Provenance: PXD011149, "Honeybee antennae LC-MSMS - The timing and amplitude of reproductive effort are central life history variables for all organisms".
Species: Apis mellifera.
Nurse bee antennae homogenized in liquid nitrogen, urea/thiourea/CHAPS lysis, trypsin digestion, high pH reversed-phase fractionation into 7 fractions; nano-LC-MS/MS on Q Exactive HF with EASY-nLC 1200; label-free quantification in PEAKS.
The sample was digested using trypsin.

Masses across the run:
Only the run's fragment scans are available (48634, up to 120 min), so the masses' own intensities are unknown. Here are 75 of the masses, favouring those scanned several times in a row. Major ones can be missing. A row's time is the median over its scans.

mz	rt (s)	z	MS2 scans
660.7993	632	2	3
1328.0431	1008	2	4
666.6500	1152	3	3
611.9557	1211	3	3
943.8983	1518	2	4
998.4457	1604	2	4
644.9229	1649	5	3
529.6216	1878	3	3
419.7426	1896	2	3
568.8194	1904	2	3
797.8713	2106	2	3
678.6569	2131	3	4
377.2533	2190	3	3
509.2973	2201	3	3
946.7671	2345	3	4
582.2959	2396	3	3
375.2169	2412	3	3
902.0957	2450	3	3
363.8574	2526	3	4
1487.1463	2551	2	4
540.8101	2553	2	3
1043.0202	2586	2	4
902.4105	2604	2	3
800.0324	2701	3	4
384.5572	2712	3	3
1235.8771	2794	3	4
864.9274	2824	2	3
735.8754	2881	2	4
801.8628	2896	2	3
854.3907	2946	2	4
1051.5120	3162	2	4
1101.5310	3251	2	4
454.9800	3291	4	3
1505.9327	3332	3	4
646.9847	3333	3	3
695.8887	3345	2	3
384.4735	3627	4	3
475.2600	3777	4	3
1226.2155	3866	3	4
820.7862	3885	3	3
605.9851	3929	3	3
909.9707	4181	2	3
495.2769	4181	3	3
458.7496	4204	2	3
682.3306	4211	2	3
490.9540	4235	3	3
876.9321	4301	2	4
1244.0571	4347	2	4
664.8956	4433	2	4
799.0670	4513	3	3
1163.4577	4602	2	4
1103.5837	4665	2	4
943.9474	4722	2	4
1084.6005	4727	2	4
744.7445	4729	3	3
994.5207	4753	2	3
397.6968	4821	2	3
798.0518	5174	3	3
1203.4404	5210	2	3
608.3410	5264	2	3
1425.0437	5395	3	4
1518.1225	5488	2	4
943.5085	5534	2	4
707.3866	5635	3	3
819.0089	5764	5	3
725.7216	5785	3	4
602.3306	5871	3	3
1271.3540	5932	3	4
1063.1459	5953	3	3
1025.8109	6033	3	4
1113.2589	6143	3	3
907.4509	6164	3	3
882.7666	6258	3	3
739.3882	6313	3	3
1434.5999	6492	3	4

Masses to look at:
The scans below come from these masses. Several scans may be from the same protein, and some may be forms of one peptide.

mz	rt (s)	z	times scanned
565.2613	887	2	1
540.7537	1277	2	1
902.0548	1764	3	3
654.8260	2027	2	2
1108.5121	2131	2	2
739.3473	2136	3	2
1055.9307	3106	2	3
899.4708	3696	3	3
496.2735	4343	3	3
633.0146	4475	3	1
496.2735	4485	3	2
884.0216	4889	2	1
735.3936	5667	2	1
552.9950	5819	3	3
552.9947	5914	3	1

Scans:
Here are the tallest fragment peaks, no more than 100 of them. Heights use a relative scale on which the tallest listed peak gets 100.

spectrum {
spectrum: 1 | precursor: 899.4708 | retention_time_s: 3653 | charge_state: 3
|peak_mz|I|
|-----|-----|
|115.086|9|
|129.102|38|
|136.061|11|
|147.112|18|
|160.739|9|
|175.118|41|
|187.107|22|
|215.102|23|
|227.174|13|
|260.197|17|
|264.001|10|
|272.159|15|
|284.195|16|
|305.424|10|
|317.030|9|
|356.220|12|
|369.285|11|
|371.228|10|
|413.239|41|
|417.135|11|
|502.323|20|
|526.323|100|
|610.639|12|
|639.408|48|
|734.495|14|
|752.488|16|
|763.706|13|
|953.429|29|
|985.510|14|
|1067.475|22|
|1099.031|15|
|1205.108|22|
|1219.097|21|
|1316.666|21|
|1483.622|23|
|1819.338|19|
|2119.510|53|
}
Fragment annotation: none made
Assignment: unknown

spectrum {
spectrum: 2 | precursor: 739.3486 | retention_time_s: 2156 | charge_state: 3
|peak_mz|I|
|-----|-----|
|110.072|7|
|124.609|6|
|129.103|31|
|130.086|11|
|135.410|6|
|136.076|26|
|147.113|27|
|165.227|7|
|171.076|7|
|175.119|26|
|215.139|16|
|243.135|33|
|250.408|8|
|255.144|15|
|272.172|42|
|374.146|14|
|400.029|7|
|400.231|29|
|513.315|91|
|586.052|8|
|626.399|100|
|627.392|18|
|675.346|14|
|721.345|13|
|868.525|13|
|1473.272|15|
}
Fragment annotation: 175.119 y1, 272.172 y2, 400.231 y3, 513.315 y4, 626.399 y5, 868.525 y7, 243.135 b2, 255.144 y2-NH3, 215.139 a2
Assignment: LEGNC[Carbamidomethyl]SNEDNTNEILLQPR, fairly high, 90%
Source protein: ATP-binding cassette sub-family G member 1 (414051, A0A7M7LPJ7)

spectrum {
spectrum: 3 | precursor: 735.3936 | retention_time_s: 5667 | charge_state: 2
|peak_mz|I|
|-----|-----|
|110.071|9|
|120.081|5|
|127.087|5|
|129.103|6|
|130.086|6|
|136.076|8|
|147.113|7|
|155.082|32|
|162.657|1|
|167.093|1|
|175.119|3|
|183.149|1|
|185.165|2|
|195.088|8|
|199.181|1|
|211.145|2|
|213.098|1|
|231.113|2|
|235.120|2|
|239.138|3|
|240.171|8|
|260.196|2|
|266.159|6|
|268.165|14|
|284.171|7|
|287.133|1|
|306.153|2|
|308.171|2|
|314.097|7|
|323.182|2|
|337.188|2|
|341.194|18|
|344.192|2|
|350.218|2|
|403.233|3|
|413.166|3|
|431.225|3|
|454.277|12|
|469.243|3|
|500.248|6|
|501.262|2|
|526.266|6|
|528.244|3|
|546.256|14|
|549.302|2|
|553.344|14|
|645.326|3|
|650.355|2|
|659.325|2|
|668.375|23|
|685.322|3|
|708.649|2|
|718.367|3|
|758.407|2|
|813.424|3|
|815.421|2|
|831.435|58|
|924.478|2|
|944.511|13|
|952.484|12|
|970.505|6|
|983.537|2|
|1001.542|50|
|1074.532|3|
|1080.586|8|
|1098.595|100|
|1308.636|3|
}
Fragment annotation: 147.113 y1, 284.171 y2, 341.194 y3, 454.277 y4, 553.344 y5, 668.375 y6, 831.435 y7, 944.511 y8, 1001.542 y9, 1098.595 y10, 469.243 b4, 526.266 b5, 129.103 y1-H2O, 130.086 y1-NH3, 266.159 y2-H2O, 323.182 y3-H2O, 650.355 y6-H2O, 813.424 y7-H2O, 983.537 y9-H2O, 1080.586 y10-H2O, 231.113 a2, 344.192 a3, 127.087 int PG-CO, 155.082 int PG, 167.093 int GH-CO, 183.149 int LP-CO, 195.088 int GH, 211.145 int LP, 268.165 int LPG, 308.171 int IGH, 431.225 int PGLY, 546.256 int PGLYD, 645.326 int PGLYDV, 110.071 Imm-H, 120.081 Imm-F, 136.076 Imm-Y
Assignment: [Gln->pyro-Glu]-QFLPGLYDVIGHK, high, 99%
Source protein: Probable cytochrome P450 6a14 (LOC551028, A0A7M6UQB3)

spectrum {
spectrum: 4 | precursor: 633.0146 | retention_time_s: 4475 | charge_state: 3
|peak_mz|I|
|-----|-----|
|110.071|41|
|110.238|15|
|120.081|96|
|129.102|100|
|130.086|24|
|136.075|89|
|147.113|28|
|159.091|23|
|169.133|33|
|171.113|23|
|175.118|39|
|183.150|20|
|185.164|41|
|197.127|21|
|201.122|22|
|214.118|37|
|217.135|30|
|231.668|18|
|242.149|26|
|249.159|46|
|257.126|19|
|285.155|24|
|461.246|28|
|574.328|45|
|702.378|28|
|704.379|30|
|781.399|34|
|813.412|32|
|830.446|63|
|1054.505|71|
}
Fragment annotation: 175.118 y1, 461.246 y4, 574.328 y5, 830.446 y7, 214.118 b2, 285.155 b3, 813.412 y7-NH3, 242.149 int AAV, 257.126 int NAA
Assignment: VNAAAAVAQSAIQQLQASR, fairly high, 90%
Source protein: RNA-binding protein 5 isoform X1 (LOC410688, A0A7M7LTC8)

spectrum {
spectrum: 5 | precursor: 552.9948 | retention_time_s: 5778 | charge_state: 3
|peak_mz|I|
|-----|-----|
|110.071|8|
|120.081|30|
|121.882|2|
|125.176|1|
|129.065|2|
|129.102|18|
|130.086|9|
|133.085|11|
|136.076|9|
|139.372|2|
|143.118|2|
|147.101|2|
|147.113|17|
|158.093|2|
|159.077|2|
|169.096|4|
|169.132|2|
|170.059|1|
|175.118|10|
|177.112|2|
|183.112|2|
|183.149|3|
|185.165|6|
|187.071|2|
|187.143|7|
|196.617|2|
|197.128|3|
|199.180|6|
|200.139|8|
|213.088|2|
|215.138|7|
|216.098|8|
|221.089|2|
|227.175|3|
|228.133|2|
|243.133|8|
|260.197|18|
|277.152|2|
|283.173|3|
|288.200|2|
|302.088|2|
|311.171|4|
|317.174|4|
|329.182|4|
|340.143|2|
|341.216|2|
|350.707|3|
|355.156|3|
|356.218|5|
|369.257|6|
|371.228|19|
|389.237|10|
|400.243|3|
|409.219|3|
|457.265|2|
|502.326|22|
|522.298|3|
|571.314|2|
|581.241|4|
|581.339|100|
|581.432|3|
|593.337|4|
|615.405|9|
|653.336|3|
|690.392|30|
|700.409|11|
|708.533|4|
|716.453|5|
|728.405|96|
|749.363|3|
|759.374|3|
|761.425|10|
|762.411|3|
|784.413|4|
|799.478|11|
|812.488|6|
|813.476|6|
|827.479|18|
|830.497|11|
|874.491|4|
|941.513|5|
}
Fragment annotation: 147.113 y1, 260.197 y2, 389.237 y3, 502.326 y4, 615.405 y5, 716.453 y6, 830.497 y7, 369.257 b3, 581.339 b5, 728.405 b6, 827.479 b7, 941.513 b8, 129.102 y1-H2O, 130.086 y1-NH3, 371.228 y3-H2O, 812.488 y7-H2O, 813.476 y7-NH3, 690.392 b12-H2O^2, 185.165 a2, 700.409 a6, 799.478 a7, 187.143 int TL-CO, 197.128 int TL-H2O, 199.180 int LI-CO, 213.088 int PD, 215.138 int TL, 216.098 int NT, 227.175 int LI, 243.133 int IE, 311.171 int NTL-H2O, 329.182 int NTL, 356.218 int LIE, 457.265 int TLIE, 120.081 Imm-F
Assignment: IVRPDFVNTLIELK, high, 99%
Source protein: Probable cytochrome P450 6a14 (LOC551028, A0A7M6UQB3)

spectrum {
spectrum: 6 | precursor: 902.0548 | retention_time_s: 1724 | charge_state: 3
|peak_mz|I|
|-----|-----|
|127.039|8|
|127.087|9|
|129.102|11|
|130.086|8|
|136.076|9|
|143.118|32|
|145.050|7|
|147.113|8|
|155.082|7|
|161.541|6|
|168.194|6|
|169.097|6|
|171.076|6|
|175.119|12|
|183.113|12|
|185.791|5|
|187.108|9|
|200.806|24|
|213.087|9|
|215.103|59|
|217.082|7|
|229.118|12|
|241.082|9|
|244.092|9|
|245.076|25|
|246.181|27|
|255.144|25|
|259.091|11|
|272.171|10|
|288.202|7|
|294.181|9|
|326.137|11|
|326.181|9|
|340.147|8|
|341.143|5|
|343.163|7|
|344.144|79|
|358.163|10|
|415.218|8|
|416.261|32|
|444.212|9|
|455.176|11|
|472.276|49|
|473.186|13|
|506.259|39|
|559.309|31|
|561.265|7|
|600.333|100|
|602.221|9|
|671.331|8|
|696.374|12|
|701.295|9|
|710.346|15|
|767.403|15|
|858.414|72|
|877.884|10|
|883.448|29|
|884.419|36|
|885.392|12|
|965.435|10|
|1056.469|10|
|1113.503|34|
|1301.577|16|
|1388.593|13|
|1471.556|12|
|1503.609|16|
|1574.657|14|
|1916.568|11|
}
Fragment annotation: 147.113 y1, 246.181 y2, 472.276 y4, 559.309 y5, 696.374 y6, 767.403 y7, 1113.503 y11, 1301.577 y13, 1388.593 y14, 1574.657 y16, 215.103 b2, 344.144 b3, 701.295 b6, 129.102 y1-H2O, 130.086 y1-NH3, 326.137 b3-H2O, 187.108 a2, 343.163 int VDQ, 473.186 int DEVE
Assignment: VDEVEEVDQSADSGMGSSDAHSPEVK, high, 98%
Source protein: Mitochondrial import receptor subunit TOM22 homolog (409500, A0A7M7R654)

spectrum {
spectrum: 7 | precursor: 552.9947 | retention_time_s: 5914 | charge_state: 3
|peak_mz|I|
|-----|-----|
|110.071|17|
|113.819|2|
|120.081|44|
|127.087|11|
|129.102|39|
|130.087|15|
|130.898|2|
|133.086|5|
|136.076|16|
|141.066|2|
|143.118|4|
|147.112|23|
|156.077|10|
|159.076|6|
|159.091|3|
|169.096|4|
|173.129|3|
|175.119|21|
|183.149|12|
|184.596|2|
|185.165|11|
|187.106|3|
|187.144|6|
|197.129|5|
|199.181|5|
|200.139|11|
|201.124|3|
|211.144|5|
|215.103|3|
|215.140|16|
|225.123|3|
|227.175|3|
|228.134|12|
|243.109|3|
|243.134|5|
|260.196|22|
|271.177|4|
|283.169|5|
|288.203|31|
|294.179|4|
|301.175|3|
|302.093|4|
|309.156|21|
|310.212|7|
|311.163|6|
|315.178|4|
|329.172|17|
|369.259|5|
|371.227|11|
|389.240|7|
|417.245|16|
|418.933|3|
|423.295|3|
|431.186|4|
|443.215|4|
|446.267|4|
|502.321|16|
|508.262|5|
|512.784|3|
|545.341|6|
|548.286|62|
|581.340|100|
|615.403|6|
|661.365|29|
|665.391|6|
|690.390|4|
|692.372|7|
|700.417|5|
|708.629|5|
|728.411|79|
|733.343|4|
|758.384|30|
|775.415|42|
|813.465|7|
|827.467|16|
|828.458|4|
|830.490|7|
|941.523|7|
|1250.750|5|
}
The same precursor as scan 5, but 2 min later. Shared peaks include that scan's b7, b8, y1, y2, y3, y4, y5 and y7.
Fragment annotation: 147.112 y1, 260.196 y2, 389.240 y3, 502.321 y4, 615.403 y5, 830.490 y7, 369.259 b3, 581.340 b5, 728.411 b6, 827.467 b7, 941.523 b8, 129.102 y1-H2O, 130.087 y1-NH3, 371.227 y3-H2O, 813.465 y7-NH3, 512.784 b9-H2O^2, 1250.750 b11-H2O, 690.390 b12-H2O^2, 185.165 a2, 700.417 a6, 120.081 Imm-F
Assignment: IVRPDFVNTLIELK, high, 99%
Source protein: Probable cytochrome P450 6a14 (LOC551028, A0A7M6UQB3)

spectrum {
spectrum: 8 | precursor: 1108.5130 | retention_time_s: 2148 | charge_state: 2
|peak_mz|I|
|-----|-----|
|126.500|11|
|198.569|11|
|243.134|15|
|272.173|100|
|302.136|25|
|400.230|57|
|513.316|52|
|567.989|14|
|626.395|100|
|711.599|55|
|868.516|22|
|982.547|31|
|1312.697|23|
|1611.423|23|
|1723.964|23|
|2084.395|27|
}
The same neutral mass as scan 2, at another charge and at about the same time. Shared peaks include scan 2's b2, y2, y3, y4, y5 and y7.
Fragment annotation: 272.173 y2, 400.230 y3, 513.316 y4, 626.395 y5, 868.516 y7, 1312.697 y11, 243.134 b2
Assignment: LEGNC[Carbamidomethyl]SNEDNTNEILLQPR, fairly high, 90%
Source protein: ATP-binding cassette sub-family G member 1 (414051, A0A7M7LPJ7)

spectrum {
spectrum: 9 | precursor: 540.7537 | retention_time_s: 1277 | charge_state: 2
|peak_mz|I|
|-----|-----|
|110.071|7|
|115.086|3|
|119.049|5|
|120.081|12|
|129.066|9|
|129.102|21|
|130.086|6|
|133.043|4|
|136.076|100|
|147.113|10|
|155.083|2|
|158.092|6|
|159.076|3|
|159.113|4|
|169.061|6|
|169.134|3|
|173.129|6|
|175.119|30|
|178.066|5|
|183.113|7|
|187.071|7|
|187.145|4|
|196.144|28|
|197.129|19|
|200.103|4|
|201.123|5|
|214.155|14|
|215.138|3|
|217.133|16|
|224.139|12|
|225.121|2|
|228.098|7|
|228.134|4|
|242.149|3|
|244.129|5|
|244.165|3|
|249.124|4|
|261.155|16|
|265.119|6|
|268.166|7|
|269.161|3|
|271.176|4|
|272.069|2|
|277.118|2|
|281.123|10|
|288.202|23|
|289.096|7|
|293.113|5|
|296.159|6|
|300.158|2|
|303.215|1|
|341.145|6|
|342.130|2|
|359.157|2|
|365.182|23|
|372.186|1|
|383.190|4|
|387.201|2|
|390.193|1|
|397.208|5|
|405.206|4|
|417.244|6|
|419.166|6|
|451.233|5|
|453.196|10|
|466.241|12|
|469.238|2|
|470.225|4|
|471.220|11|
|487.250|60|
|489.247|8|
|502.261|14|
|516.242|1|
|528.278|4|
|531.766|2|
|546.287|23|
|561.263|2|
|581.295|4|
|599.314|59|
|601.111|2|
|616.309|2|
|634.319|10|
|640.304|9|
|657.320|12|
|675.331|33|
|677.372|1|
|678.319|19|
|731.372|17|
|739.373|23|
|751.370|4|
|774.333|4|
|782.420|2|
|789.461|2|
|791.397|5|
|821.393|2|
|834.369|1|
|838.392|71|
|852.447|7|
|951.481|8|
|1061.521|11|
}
Fragment annotation: 147.113 y1, 261.155 y2, 390.193 y3, 487.250 y4, 244.129 y4^2, 634.319 y5, 731.372 y6, 187.071 b2, 129.102 y1-H2O, 130.086 y1-NH3, 372.186 y3-H2O, 469.238 y4-H2O, 470.225 y4-NH3, 616.309 y5-H2O, 169.061 b2-H2O, 159.076 a2, 341.145 int PEN, 471.220 int PFPE, 120.081 Imm-F, 136.076 Imm-Y
Assignment: EGYPFPENK, high, 99%
Source protein: ATP-binding cassette sub-family G member 1 (414051, A0A7M7LPJ7)

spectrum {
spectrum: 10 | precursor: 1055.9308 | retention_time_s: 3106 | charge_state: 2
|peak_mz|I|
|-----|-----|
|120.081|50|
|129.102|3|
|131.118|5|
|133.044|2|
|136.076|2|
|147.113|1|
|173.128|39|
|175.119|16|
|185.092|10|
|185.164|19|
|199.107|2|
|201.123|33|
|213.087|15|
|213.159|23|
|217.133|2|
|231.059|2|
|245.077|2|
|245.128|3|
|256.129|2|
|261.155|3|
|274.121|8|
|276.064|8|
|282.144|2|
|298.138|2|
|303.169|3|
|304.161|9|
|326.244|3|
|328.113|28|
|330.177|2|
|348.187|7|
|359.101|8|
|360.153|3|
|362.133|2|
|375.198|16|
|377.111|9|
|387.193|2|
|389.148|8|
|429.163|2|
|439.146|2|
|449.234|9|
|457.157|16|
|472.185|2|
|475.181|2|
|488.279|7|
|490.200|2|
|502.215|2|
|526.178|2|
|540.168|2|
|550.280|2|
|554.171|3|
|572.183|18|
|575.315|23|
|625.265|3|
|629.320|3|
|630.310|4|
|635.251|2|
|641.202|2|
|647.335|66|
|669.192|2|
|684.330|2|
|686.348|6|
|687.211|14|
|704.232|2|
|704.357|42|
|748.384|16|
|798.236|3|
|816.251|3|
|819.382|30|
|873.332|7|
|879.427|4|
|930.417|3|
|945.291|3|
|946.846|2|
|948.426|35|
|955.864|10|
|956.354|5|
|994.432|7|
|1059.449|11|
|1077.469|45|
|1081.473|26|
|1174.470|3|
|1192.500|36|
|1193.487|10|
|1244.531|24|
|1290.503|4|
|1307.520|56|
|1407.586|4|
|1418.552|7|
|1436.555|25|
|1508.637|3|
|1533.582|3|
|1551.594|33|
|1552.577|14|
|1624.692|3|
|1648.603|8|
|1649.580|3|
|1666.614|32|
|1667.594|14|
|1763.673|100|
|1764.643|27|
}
Fragment annotation: 175.119 y1, 304.161 y2, 375.198 y3, 488.279 y4, 575.315 y5, 704.357 y6, 819.382 y7, 948.426 y8, 1077.469 y9, 1192.500 y10, 1307.520 y11, 1436.555 y12, 1551.594 y13, 1666.614 y14, 1763.673 y15, 955.864 y16^2, 201.123 b2, 348.187 b3, 686.348 y6-H2O, 930.417 y8-H2O, 1059.449 y9-H2O, 1290.503 y11-NH3, 1418.552 y12-H2O, 1533.582 y13-H2O, 1648.603 y14-H2O, 1649.580 y14-NH3, 873.332 y15-H2O^2, 330.177 b3-H2O, 173.128 a2, 185.092 int PD-CO, 213.087 int PD, 217.133 int FP-CO, 231.059 int DD, 245.077 int DE, 245.128 int FP, 328.113 int PDD, 360.153 int FPD, 457.157 int PDDE, 475.181 int FPDD, 572.183 int PDDED, 687.211 int PDDEDD, 120.081 Imm-F
Assignment: SLFPDDEDDEEDESLAER, high, 99%
Source protein: Mitochondrial import receptor subunit TOM22 homolog (409500, A0A7M7R654)
Probable co-eluting peptide: LVLC[Carbamidomethyl]DTYYSDMTPTTSNK [z=2] - 147.113 y1, 213.159 b2, 261.155 y2, 326.244 b3, 449.234 y4, 550.280 y5, 647.335 y6, 748.384 y7, 879.427 y8

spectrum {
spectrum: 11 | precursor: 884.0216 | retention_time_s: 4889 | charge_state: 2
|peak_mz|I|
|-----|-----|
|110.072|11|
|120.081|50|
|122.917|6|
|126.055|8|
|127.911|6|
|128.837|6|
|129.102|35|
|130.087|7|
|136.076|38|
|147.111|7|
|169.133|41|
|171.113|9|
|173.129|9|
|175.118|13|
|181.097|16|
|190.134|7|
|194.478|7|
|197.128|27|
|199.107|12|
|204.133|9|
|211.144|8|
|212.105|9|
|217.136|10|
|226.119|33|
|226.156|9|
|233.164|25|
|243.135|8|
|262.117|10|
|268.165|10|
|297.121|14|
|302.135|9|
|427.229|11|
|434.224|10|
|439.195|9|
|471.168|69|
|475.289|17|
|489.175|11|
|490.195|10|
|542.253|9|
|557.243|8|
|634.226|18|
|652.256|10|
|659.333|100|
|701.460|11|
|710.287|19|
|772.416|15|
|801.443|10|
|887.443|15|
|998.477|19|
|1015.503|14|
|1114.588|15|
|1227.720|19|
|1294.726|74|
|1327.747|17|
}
Fragment annotation: 147.111 y1, 204.133 y2, 475.289 y5, 701.460 y7, 1227.720 y12, 427.229 b4, 129.102 y1-H2O, 130.087 y1-NH3
Assignment: LAQNIGEQVILLGTIGK, fairly high, 85%
Source protein: Replication protein A 14 kDa subunit (726757, A0A7M7LPT0)

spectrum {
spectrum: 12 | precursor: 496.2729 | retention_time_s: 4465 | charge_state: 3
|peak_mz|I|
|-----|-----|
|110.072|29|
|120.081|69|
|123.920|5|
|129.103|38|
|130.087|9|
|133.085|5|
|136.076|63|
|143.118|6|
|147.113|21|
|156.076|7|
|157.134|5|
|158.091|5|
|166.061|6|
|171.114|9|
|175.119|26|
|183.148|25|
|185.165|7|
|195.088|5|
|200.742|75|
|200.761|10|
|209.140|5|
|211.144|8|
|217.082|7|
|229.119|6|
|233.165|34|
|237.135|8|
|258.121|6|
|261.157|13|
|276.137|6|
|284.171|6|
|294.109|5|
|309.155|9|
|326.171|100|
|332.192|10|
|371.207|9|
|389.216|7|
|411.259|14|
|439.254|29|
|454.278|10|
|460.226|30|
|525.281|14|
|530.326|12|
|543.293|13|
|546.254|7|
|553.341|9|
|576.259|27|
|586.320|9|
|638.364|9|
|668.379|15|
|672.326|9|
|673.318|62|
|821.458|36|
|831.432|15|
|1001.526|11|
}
Against scan 3, the neutral mass is about 17.02 Da heavier. Shared peaks include scan 3's y1, y2, y4, y5, y6, y7 and y9. Shifted by that mass: scan 3's b5 to 543.293.
Fragment annotation: 147.113 y1, 284.171 y2, 454.278 y4, 553.341 y5, 668.379 y6, 831.432 y7, 1001.526 y9, 276.137 b2, 389.216 b3, 543.293 b5, 129.103 y1-H2O, 130.087 y1-NH3, 326.171 y6-NH3^2, 258.121 b2-H2O, 371.207 b3-H2O, 525.281 b5-H2O, 638.364 b6-H2O, 143.118 int GL-CO, 171.114 int GL, 183.148 int LP-CO, 195.088 int GH, 211.144 int LP, 233.165 int FL-CO, 261.157 int FL, 546.254 int PGLYD, 110.072 Imm-H, 120.081 Imm-F, 136.076 Imm-Y
Assignment: QFLPGLYDVIGHK, high, 99%
Source protein: Probable cytochrome P450 6a14 (LOC551028, A0A7M6UQB3)

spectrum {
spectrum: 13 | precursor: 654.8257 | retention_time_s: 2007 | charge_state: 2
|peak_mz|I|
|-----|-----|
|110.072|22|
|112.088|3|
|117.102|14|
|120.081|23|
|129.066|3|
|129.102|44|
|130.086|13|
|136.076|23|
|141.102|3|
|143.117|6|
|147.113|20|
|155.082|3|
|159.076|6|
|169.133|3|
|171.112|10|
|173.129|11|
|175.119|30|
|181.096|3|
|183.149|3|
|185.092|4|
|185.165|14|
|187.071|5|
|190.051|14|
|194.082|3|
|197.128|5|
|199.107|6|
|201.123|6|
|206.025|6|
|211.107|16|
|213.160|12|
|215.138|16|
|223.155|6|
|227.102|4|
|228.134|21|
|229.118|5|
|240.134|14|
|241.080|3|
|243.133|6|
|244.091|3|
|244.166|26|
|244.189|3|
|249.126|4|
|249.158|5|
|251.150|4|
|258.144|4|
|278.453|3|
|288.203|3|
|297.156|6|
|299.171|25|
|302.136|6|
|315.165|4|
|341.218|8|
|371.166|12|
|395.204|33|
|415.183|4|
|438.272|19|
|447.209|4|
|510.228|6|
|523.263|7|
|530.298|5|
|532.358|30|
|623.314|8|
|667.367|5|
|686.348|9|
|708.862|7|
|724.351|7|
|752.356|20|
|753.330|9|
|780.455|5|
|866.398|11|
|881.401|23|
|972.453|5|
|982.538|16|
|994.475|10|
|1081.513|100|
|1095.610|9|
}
Fragment annotation: 175.119 y1, 395.204 y3, 510.228 y4, 623.314 y5, 752.356 y6, 881.401 y7, 994.475 y8, 1081.513 y9, 228.134 b2, 315.165 b3, 211.107 b2-NH3, 297.156 b3-H2O, 112.088 Imm-R-NH3, 136.076 Imm-Y
Assignment: VQSLEELDYGR, high, 99%
Source protein: Microtubule-associated protein 1B isoform X1 (551558, A0A7M7H4W6)

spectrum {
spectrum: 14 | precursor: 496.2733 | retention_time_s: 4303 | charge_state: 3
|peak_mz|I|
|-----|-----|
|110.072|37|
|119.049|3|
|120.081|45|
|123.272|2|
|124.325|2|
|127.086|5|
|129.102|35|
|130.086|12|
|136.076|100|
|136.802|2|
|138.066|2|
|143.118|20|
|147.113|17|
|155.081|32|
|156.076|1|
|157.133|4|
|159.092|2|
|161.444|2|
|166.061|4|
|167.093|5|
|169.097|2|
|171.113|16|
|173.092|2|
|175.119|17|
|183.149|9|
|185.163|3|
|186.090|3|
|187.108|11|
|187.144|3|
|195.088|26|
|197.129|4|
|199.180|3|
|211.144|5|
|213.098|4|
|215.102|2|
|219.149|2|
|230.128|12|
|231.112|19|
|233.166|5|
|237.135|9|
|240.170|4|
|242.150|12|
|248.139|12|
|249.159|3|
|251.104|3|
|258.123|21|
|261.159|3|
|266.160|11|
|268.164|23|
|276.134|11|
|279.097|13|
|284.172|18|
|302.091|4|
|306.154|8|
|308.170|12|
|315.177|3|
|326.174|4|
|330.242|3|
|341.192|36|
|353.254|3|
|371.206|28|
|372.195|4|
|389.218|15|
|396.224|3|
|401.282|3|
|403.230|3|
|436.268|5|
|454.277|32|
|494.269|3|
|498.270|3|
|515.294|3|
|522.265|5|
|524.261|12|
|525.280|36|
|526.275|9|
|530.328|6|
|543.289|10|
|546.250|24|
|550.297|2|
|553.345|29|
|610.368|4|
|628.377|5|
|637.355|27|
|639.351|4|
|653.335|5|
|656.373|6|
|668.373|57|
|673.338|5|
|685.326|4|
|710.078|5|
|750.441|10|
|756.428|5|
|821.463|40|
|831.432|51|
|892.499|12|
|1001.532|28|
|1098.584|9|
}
The same precursor as scan 12, but 3 min earlier. Recurring here: scan 12's b5, y1, y2, y4, y5, y6, y7 and y9.
Fragment annotation: 147.113 y1, 284.172 y2, 341.192 y3, 454.277 y4, 553.345 y5, 668.373 y6, 831.432 y7, 1001.532 y9, 1098.584 y10, 276.134 b2, 389.218 b3, 543.289 b5, 656.373 b6, 129.102 y1-H2O, 130.086 y1-NH3, 266.160 y2-H2O, 436.268 y4-H2O, 326.174 y6-NH3^2, 258.123 b2-H2O, 371.206 b3-H2O, 372.195 b3-NH3, 525.280 b5-H2O, 526.275 b5-NH3, 639.351 b6-NH3, 248.139 a2, 515.294 a5, 628.377 a6, 127.086 int PG-CO, 143.118 int GL-CO, 155.081 int PG, 167.093 int GH-CO, 171.113 int GL, 183.149 int LP-CO, 187.108 int DV-CO, 195.088 int GH, 211.144 int LP, 215.102 int DV, 233.166 int FL-CO, 251.104 int YD-CO, 261.159 int FL, 268.164 int LPG, 279.097 int YD, 308.170 int IGH, 110.072 Imm-H, 120.081 Imm-F, 136.076 Imm-Y
Assignment: QFLPGLYDVIGHK, high, 99%
Source protein: Probable cytochrome P450 6a14 (LOC551028, A0A7M6UQB3)

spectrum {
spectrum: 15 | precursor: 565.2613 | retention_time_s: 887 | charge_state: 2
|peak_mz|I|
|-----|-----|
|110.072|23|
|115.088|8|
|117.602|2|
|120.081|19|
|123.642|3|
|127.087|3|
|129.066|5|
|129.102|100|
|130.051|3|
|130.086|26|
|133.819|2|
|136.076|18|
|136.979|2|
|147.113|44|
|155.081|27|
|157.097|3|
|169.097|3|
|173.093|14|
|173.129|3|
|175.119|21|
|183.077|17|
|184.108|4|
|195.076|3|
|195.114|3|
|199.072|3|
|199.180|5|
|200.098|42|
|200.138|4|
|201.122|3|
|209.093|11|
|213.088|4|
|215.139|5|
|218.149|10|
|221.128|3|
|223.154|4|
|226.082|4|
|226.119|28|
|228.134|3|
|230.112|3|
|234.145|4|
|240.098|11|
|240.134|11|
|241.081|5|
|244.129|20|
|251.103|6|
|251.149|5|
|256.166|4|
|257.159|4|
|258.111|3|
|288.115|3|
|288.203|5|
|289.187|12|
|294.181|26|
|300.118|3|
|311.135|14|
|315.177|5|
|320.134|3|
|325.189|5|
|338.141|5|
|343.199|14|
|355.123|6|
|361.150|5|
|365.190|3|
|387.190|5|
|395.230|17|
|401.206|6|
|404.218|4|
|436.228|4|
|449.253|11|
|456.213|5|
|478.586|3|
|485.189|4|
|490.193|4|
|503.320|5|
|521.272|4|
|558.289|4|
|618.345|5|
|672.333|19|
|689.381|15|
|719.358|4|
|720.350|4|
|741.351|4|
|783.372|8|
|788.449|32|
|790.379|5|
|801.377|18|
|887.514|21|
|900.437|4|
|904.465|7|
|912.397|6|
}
Fragment annotation: 147.113 y1, 294.181 y2, 395.230 y3, 558.289 y4, 672.333 y5, 801.377 y6, 129.102 y1-H2O, 130.086 y1-NH3, 783.372 y6-H2O, 912.397 y7-NH3, 456.213 y7-H2O^2, 183.077 b2-H2O, 311.135 b3-H2O, 173.093 a2, 120.081 Imm-F, 136.076 Imm-Y
Assignment: EAQENYTFK, high, 99%
Source protein: Probable cytochrome P450 6a14 (LOC551028, A0A7M6UQB3)
Probable co-eluting peptide: DKVVADTLAAK [z=2] - 218.149 y2, 244.129 b2, 289.187 y3, 343.199 b3, 503.320 y5, 618.345 y6, 689.381 y7, 788.449 y8, 887.514 y9

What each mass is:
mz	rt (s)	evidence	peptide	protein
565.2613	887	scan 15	EAQENYTFK	Probable cytochrome P450 6a14 (A0A7M6UQB3)
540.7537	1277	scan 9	EGYPFPENK	ATP-binding cassette sub-family G member 1 (A0A7M7LPJ7)
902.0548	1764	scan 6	VDEVEEVDQSADSGMGSSDAHSPEVK	Mitochondrial import receptor subunit TOM22 homolog (A0A7M7R654)
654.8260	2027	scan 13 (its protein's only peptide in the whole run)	VQSLEELDYGR	Microtubule-associated protein 1B isoform X1 (A0A7M7H4W6) (rests on one peptide)
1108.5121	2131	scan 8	LEGNC[Carbamidomethyl]SNEDNTNEILLQPR	ATP-binding cassette sub-family G member 1 (A0A7M7LPJ7)
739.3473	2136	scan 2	LEGNC[Carbamidomethyl]SNEDNTNEILLQPR	ATP-binding cassette sub-family G member 1 (A0A7M7LPJ7)
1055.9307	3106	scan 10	SLFPDDEDDEEDESLAER	Mitochondrial import receptor subunit TOM22 homolog (A0A7M7R654)
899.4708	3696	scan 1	unassigned	-
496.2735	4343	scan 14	QFLPGLYDVIGHK	Probable cytochrome P450 6a14 (A0A7M6UQB3)
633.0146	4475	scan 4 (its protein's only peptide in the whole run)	VNAAAAVAQSAIQQLQASR	RNA-binding protein 5 isoform X1 (A0A7M7LTC8) (rests on one peptide)
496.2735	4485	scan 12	QFLPGLYDVIGHK	Probable cytochrome P450 6a14 (A0A7M6UQB3)
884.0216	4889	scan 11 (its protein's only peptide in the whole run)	LAQNIGEQVILLGTIGK	Replication protein A 14 kDa subunit (A0A7M7LPT0) (rests on one peptide)
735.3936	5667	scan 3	[Gln->pyro-Glu]-QFLPGLYDVIGHK	Probable cytochrome P450 6a14 (A0A7M6UQB3)
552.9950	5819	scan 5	IVRPDFVNTLIELK	Probable cytochrome P450 6a14 (A0A7M6UQB3)
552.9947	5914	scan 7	IVRPDFVNTLIELK	Probable cytochrome P450 6a14 (A0A7M6UQB3)

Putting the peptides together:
- Scans 2, 8 and 9: 2 peptides of ATP-binding cassette sub-family G member 1 (414051, A0A7M7LPJ7). These scans cover residues 3-21 and 324-332 of its 703 residues.
- Scans 3, 5, 7, 12, 14 and 15: 3 peptides of Probable cytochrome P450 6a14 (LOC551028, A0A7M6UQB3). These scans cover residues 226-238, 264-277 and 374-382 of its 497 residues.
- Scans 6 and 10: 2 peptides of Mitochondrial import receptor subunit TOM22 homolog (409500, A0A7M7R654). These scans cover residues 4-47 of its 143 residues.